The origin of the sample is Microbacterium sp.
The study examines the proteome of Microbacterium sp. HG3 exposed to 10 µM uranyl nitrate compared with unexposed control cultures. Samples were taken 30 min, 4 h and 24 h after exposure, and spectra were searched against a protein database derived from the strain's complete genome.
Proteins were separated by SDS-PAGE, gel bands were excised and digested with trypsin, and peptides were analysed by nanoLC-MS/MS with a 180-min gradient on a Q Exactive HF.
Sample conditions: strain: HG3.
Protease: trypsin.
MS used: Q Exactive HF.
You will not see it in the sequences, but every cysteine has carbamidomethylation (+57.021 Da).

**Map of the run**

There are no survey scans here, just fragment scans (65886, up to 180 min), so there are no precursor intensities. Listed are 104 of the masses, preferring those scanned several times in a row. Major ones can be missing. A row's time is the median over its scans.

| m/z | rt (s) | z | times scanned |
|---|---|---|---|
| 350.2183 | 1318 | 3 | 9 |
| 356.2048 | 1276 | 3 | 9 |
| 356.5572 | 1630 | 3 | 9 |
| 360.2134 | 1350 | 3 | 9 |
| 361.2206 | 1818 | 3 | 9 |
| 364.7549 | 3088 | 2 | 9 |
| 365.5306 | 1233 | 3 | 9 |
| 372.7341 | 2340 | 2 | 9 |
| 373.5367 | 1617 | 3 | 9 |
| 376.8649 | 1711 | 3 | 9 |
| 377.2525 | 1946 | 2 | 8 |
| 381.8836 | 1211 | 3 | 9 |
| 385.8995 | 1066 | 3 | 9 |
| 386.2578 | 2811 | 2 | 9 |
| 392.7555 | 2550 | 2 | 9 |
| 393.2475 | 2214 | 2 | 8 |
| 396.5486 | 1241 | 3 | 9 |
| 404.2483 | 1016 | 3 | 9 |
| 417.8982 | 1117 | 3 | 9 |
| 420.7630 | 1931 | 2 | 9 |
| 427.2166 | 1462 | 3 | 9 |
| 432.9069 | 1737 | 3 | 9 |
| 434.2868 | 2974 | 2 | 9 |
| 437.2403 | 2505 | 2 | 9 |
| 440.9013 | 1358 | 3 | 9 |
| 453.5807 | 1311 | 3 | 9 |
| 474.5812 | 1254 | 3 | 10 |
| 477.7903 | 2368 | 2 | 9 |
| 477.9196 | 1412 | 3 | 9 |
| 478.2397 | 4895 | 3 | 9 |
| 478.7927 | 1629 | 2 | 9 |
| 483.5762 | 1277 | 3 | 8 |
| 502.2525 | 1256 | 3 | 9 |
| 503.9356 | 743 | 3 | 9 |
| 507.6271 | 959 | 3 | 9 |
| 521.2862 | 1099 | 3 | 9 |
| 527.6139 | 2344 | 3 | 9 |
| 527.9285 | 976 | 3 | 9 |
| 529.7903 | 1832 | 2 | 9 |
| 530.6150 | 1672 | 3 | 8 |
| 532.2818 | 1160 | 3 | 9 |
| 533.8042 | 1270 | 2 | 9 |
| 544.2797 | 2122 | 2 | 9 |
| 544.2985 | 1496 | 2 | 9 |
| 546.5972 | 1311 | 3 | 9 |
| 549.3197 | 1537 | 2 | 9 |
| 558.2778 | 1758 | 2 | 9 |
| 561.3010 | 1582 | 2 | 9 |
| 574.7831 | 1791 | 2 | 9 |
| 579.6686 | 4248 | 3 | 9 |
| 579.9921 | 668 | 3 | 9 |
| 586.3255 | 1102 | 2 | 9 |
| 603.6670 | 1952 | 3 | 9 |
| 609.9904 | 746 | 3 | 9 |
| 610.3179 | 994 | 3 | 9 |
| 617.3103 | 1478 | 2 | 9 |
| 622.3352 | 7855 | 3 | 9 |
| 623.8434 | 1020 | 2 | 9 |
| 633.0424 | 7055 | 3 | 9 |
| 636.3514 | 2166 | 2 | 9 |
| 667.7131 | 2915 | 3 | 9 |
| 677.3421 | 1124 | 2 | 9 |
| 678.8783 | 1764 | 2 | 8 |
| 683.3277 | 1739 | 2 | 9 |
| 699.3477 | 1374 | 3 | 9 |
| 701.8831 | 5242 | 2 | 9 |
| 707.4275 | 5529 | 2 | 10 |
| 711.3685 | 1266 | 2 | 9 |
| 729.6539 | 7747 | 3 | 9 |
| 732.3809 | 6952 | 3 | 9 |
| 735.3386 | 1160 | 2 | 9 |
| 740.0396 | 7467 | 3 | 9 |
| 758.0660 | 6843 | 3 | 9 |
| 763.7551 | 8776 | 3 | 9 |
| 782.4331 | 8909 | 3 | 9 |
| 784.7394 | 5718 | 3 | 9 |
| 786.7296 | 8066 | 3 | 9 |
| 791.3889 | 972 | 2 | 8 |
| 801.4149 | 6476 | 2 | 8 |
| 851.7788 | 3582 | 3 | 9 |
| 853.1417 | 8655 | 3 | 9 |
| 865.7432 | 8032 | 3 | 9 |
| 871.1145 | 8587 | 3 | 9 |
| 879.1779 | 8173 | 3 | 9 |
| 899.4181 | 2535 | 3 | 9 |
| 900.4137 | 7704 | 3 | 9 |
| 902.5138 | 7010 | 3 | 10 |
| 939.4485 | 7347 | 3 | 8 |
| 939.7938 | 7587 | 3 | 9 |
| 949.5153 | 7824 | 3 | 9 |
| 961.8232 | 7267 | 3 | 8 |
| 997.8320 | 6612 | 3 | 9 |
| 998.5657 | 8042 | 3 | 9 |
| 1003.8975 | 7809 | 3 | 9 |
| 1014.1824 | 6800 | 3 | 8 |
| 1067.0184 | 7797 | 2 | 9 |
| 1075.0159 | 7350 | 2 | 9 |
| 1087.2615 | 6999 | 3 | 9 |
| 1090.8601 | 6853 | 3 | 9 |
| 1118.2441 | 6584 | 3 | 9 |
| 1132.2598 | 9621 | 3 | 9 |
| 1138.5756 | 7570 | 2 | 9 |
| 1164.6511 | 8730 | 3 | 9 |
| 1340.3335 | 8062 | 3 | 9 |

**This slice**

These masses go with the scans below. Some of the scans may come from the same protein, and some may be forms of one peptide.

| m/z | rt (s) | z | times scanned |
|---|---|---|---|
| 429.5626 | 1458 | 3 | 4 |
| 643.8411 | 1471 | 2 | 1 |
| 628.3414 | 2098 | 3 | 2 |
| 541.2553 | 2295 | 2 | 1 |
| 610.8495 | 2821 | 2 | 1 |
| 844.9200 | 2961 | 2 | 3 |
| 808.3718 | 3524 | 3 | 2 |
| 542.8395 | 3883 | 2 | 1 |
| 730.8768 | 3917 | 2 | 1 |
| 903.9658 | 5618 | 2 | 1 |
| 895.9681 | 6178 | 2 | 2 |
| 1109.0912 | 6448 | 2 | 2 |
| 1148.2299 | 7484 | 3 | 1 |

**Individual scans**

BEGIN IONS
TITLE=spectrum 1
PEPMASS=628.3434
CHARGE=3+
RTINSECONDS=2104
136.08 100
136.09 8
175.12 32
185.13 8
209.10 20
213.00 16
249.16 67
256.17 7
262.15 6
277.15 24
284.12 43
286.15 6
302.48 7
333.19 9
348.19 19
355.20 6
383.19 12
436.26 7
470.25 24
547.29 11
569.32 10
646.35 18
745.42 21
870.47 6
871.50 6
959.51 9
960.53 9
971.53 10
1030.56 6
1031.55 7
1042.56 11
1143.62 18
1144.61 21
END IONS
Proposed sequence: LYALAAHTATSTLVHASR
Assignment confidence: 0.95
Could also be: LYALAAHTASTTLVHASR (0.05)
Another sequence also explains some of the peaks.
Assigned peaks (best match):
mz,ion
136.08,imm(Y)
175.12,y1
185.13,AL internal
209.10,AH internal
249.16,a2
256.17,ALA internal
262.15,y2
277.15,b2
333.19,y3
348.19,b3
470.25,y4
569.32,y5
870.47,y8
971.53,y9
1042.56,y10
1143.62,y11

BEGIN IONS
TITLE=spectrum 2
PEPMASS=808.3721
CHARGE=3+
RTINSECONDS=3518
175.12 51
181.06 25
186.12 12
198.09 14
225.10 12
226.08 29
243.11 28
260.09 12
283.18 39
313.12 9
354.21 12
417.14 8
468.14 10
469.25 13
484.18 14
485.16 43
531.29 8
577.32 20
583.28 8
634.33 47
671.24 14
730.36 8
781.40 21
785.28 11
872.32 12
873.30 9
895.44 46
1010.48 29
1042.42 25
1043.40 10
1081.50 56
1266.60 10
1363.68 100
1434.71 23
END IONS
Proposed sequence: QNSGDWDSVAPGKADNFGPSFAR
Assignment confidence: 0.99
Could also be: none in contention
Protein: ABC transporter ATP-binding protein/permease (NMQ05_16250, A0ACD4B4T5, Microbacterium maritypicum)
Assigned peaks:
mz,ion
175.12,y1
186.12,GK internal
225.10,b2-18
226.08,b2-17
243.11,b2
260.09,SGD internal
283.18,PGK internal
313.12,b3-17
354.21,APGK internal
417.14,DWD internal
469.25,PGKAD internal
484.18,b5-18
485.16,b5-17
577.32,y5
583.28,PGKADN internal
634.33,y6
671.24,b6-17
781.40,y7
785.28,b7-18
872.32,b8-18
873.30,b8-17
895.44,y8
1010.48,y9
1042.42,b10-18
1043.40,b10-17
1081.50,y10
1266.60,y12
1363.68,y13
1434.71,y14

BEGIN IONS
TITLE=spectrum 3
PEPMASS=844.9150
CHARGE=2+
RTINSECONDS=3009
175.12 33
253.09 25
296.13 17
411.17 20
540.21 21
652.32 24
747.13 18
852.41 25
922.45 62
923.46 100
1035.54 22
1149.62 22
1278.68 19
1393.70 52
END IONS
Proposed sequence: GTHDELIAAQGAYWR selected as M+1
Assignment confidence: 0.99
Could also be: none in contention
Protein: ABC transporter ATP-binding protein/permease (NMQ05_16250, A0ACD4B4T5, Microbacterium maritypicum)
Assigned peaks:
mz,ion
175.12,y1
253.09,HD internal
296.13,b3
411.17,b4
540.21,b5
652.32,y5
922.45,y8
1035.54,y9

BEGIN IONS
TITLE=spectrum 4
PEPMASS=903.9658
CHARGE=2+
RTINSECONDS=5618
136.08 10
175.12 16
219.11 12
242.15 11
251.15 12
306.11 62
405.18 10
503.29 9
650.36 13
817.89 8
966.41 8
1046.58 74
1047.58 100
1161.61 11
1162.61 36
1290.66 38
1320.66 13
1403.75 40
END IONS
Proposed sequence: TGM(+15.99)VLQDPWLFAGSIR
Assignment confidence: 0.90
Could also be: none in contention
Protein: ABC transporter ATP-binding protein/permease (NMQ05_16250, A0ACD4B4T5, Microbacterium maritypicum)
Assigned peaks:
mz,ion
175.12,y1
219.11,FA internal
242.15,LQ internal
306.11,b3
405.18,b4
503.29,y5
650.36,y6
1046.58,y9
1161.61,y10

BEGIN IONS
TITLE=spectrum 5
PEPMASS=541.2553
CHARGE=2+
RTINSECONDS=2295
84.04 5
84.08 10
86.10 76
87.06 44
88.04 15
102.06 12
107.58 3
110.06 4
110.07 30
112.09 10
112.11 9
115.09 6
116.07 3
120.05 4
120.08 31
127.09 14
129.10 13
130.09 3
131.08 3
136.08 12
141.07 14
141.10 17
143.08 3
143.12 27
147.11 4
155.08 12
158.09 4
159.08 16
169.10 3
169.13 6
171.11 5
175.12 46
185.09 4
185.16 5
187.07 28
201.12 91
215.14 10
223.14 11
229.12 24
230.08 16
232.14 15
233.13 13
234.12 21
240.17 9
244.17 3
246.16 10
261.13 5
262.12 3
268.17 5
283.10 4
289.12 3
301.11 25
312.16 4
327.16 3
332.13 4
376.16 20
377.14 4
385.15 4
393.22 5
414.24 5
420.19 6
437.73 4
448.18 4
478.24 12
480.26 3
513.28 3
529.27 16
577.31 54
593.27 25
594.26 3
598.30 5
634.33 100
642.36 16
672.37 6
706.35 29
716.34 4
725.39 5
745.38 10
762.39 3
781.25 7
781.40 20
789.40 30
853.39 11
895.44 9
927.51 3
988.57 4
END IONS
Relative to scan 2, the neutral mass is about 1341.60 Da lighter. Shared peaks include scan 2's y1, y5, y6, y7 and y8.
Proposed sequence: ADNFGPSFAR
Assignment confidence: 0.99
Could also be: none in contention
Protein: ABC transporter ATP-binding protein/permease (NMQ05_16250, A0ACD4B4T5, Microbacterium maritypicum)
Assigned peaks:
mz,ion
87.06,imm(N)
88.04,imm(D)
112.09,imm(R-17)
120.08,imm(F)
158.09,y1-17
159.08,a2
175.12,y1
187.07,b2
246.16,y2
283.10,b3-18
301.11,b3
393.22,y3
420.19,a4
448.18,b4
480.26,y4
577.31,y5
634.33,y6
781.40,y7
895.44,y8

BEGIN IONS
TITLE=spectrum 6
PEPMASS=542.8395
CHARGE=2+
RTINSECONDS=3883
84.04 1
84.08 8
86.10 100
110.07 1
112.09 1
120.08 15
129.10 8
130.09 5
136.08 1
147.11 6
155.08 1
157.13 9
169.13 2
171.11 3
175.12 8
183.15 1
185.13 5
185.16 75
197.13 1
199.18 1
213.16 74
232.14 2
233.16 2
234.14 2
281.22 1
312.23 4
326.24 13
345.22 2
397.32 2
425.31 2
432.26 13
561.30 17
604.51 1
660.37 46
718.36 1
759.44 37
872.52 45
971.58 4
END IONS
Proposed sequence: LVIVVESLGR
Assignment confidence: 0.99
Could also be: none in contention
Assigned peaks:
mz,ion
84.04,imm(E-18)
86.10,imm(L/I)
112.09,imm(R-17)
171.11,LG internal
175.12,y1
185.16,a2
213.16,b2
232.14,y2
312.23,VIV internal
326.24,b3
345.22,y3
397.32,a4
425.31,b4
432.26,y4
561.30,y5
660.37,y6
759.44,y7
872.52,y8
971.58,y9

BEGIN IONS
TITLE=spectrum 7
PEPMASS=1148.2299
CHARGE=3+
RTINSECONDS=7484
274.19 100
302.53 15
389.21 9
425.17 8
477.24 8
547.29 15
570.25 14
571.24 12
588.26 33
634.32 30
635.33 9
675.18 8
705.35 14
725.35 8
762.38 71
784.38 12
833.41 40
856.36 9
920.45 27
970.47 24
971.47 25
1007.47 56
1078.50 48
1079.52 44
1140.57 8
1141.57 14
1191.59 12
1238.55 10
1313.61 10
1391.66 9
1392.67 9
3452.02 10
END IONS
Proposed sequence: QTETQPVWGLGDPTEADILAELASSAGASASDVR
Assignment confidence: 0.90
Could also be: none in contention
Assigned peaks:
mz,ion
274.19,y2
389.21,y3
547.29,y5
570.25,b5-18
571.24,b5-17
588.26,b5
634.32,y6
705.35,y7
762.38,y8
784.38,b7
833.41,y9
920.45,y10
970.47,b8
971.47,b8+i
1007.47,y11
1078.50,y12
1140.57,b10
1191.59,y13
1391.66,y15
1392.67,y15+i

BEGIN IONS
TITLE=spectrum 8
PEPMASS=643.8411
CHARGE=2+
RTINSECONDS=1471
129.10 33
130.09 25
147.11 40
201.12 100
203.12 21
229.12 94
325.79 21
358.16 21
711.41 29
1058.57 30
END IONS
Proposed sequence: VEEAFSGHALVK
Assignment confidence: 0.90
Could also be: none in contention
Protein: ABC transporter ATP-binding protein/permease (NMQ05_16250, A0ACD4B4T5, Microbacterium maritypicum)
Assigned peaks:
mz,ion
129.10,y1-18
130.09,y1-17
147.11,y1
201.12,a2
229.12,b2
358.16,b3
711.41,y7
1058.57,y10

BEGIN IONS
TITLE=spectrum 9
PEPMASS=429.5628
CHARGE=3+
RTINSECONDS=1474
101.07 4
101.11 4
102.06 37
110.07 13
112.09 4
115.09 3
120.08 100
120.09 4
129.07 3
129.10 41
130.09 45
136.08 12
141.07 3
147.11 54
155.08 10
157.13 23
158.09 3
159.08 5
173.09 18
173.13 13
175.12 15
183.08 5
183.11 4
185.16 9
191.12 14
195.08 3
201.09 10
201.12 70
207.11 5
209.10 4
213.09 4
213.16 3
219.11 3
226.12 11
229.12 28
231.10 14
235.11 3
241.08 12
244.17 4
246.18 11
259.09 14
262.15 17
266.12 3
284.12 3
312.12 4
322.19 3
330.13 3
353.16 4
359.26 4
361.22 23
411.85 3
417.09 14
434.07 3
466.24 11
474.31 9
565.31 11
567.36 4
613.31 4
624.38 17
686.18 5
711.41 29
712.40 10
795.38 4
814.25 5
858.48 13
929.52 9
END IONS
Same neutral mass as scan 8, at another charge and at about the same time. Recurring here: scan 8's b2, y1 and y7.
Proposed sequence: VEEAFSGHALVK
Assignment confidence: 0.99
Could also be: none in contention
Protein: ABC transporter ATP-binding protein/permease (NMQ05_16250, A0ACD4B4T5, Microbacterium maritypicum)
Assigned peaks:
mz,ion
101.11,imm(K)
102.06,imm(E)
110.07,imm(H)
120.08,imm(F)
129.10,y1-18
130.09,y1-17
147.11,y1
173.09,EA-28 internal
183.08,EA-18 internal
185.16,LV-28 internal
191.12,AF-28 internal
201.09,EA internal
201.12,a2
207.11,FS-28 internal
209.10,HA internal
213.16,LV internal
219.11,AF internal
229.12,b2
231.10,EE-28 internal
235.11,FS internal
241.08,EE-18 internal
246.18,y2
259.09,EE internal
266.12,GHA internal
312.12,EEA-18 internal
322.19,HAL internal
330.13,EEA internal
353.16,SGHA internal
359.26,y3
567.36,y5
624.38,y6
711.41,y7
858.48,y8
929.52,y9

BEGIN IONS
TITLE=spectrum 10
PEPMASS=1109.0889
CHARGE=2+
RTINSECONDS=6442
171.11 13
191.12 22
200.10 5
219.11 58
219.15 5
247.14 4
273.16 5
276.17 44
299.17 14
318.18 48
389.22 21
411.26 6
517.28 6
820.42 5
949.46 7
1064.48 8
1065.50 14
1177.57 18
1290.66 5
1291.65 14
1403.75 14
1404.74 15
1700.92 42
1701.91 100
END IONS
Proposed sequence: AFVAQPSILILDEATSAVDTR
Assignment confidence: 0.99
Could also be: none in contention
Protein: ABC transporter ATP-binding protein/permease (NMQ05_16250, A0ACD4B4T5, Microbacterium maritypicum)
Assigned peaks:
mz,ion
171.11,VA internal
191.12,a2
200.10,AQ internal
219.11,b2
219.15,FV-28 internal
247.14,FV internal
276.17,y2
299.17,VAQ internal
318.18,b3
389.22,b4
411.26,PSIL internal
517.28,b5
820.42,y8
949.46,y9
1064.48,y10
1177.57,y11
1290.66,y12
1403.75,y13
1404.74,y13+i
1700.92,y16

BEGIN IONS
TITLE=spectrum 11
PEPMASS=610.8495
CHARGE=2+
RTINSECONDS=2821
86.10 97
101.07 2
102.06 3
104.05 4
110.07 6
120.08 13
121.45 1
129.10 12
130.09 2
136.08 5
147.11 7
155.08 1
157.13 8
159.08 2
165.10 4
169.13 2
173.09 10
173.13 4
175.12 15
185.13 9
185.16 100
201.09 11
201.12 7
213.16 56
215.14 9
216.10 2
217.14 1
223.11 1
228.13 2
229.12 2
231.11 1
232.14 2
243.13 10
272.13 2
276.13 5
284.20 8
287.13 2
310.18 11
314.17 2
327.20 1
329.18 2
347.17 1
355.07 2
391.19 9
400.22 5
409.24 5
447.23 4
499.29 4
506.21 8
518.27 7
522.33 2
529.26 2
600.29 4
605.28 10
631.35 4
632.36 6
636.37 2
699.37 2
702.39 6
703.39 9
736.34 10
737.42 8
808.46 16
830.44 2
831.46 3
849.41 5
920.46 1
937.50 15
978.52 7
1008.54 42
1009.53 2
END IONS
Proposed sequence: VLAEATNLVYK
Assignment confidence: 0.99
Could also be: none in contention
Protein: ABC transporter ATP-binding protein/permease (NMQ05_16250, A0ACD4B4T5, Microbacterium maritypicum)
Assigned peaks:
mz,ion
86.10,imm(L/I)
102.06,imm(E)
129.10,y1-18
130.09,y1-17
136.08,imm(Y)
147.11,y1
155.08,AT-18 internal
157.13,LA-28 internal
173.09,AT internal
185.13,LA internal
185.16,a2
201.09,AE internal
213.16,b2
216.10,TN internal
228.13,NL internal
272.13,AEA internal
284.20,b3
287.13,ATN internal
310.18,y2
314.17,LAE internal
327.20,NLV internal
329.18,TNL internal
400.22,ATNL internal
409.24,y3
522.33,y4
636.37,y5
699.37,b7
737.42,y6
808.46,y7
937.50,y8
1008.54,y9
Likely also present: IEFQAIASANR, 2+, precursor 610.33. Ions: y1 175.12, b2 243.13, y4 447.23, y5 518.27, y6 631.35, y7 702.39, y8 830.44

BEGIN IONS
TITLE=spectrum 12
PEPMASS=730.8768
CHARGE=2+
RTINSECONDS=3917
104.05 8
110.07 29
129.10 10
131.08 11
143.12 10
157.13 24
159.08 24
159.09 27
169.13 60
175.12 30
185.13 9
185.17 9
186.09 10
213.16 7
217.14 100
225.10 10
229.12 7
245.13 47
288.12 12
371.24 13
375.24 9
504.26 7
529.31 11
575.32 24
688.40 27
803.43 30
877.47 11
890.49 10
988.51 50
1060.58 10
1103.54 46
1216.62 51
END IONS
Proposed sequence: IMLDGQDIAEVTR
Assignment confidence: 0.99
Could also be: none in contention
Protein: ABC transporter ATP-binding protein/permease (NMQ05_16250, A0ACD4B4T5, Microbacterium maritypicum)
Assigned peaks:
mz,ion
104.05,imm(M)
157.13,IA-28 internal
175.12,y1
185.13,IA internal
186.09,GQ internal
217.14,a2
245.13,b2
375.24,y3
575.32,y5
688.40,y6
803.43,y7
988.51,y9
1103.54,y10
1216.62,y11

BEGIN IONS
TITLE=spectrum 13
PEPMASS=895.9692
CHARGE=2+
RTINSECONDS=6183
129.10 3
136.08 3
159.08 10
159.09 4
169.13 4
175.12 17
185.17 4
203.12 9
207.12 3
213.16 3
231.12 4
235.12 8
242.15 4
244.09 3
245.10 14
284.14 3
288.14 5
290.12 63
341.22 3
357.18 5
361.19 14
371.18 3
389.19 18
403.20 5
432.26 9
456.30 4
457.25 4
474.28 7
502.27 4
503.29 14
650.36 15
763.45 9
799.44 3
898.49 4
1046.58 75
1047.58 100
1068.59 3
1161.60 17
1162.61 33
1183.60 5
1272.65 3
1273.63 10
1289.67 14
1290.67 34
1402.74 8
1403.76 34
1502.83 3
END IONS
Compared with scan 4, this peptide measures about 15.99 Da lighter. Shared peaks include scan 4's y1, y5, y6, y9 and y10. Shifted by that mass: that scan's b3 to 290.12, b4 to 389.19.
Proposed sequence: TGMVLQDPWLFAGSIR
Assignment confidence: 0.99
Could also be: none in contention
Protein: ABC transporter ATP-binding protein/permease (NMQ05_16250, A0ACD4B4T5, Microbacterium maritypicum)
Assigned peaks:
mz,ion
159.08,b2
159.09,imm(W)
175.12,y1
185.17,VL-28 internal
203.12,MV-28 internal
213.16,VL internal
231.12,MV internal
242.15,LQ internal
244.09,QD internal
288.14,GMV internal
290.12,b3
341.22,VLQ internal
357.18,LQD internal
361.19,a4
371.18,b4-18
389.19,b4
432.26,y4
502.27,b5
503.29,y5
650.36,y6
763.45,y7
1046.58,y9
1161.60,y10
1272.65,y11-17
1289.67,y11
1402.74,y12

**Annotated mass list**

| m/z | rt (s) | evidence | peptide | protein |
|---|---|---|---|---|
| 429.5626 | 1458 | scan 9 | VEEAFSGHALVK | ABC transporter ATP-binding protein/permease (A0ACD4B4T5) |
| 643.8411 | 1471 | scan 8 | VEEAFSGHALVK | ABC transporter ATP-binding protein/permease (A0ACD4B4T5) |
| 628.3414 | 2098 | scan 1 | LYALAAHTATSTLVHASR | - |
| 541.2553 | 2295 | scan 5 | ADNFGPSFAR | ABC transporter ATP-binding protein/permease (A0ACD4B4T5) |
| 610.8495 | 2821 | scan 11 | VLAEATNLVYK | ABC transporter ATP-binding protein/permease (A0ACD4B4T5) |
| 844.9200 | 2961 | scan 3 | GTHDELIAAQGAYWR selected as M+1 | ABC transporter ATP-binding protein/permease (A0ACD4B4T5) |
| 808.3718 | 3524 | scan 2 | QNSGDWDSVAPGKADNFGPSFAR | ABC transporter ATP-binding protein/permease (A0ACD4B4T5) |
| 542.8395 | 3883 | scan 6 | LVIVVESLGR | - |
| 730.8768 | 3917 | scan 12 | IMLDGQDIAEVTR | ABC transporter ATP-binding protein/permease (A0ACD4B4T5) |
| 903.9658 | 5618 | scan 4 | TGM(+15.99)VLQDPWLFAGSIR | ABC transporter ATP-binding protein/permease (A0ACD4B4T5) |
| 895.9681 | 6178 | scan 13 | TGMVLQDPWLFAGSIR | ABC transporter ATP-binding protein/permease (A0ACD4B4T5) |
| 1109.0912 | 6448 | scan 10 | AFVAQPSILILDEATSAVDTR | ABC transporter ATP-binding protein/permease (A0ACD4B4T5) |
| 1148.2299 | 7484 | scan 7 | QTETQPVWGLGDPTEADILAELASSAGASASDVR | - |

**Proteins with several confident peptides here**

- Scans 2, 3, 4, 5, 8, 9, 10, 11, 12 and 13: 8 peptides of ABC transporter ATP-binding protein/permease (NMQ05_16250, A0ACD4B4T5, Microbacterium maritypicum). These scans cover residues 43-65, 97-107, 309-320, 503-515, 522-537, 596-616 and 662-676 of its 753 residues.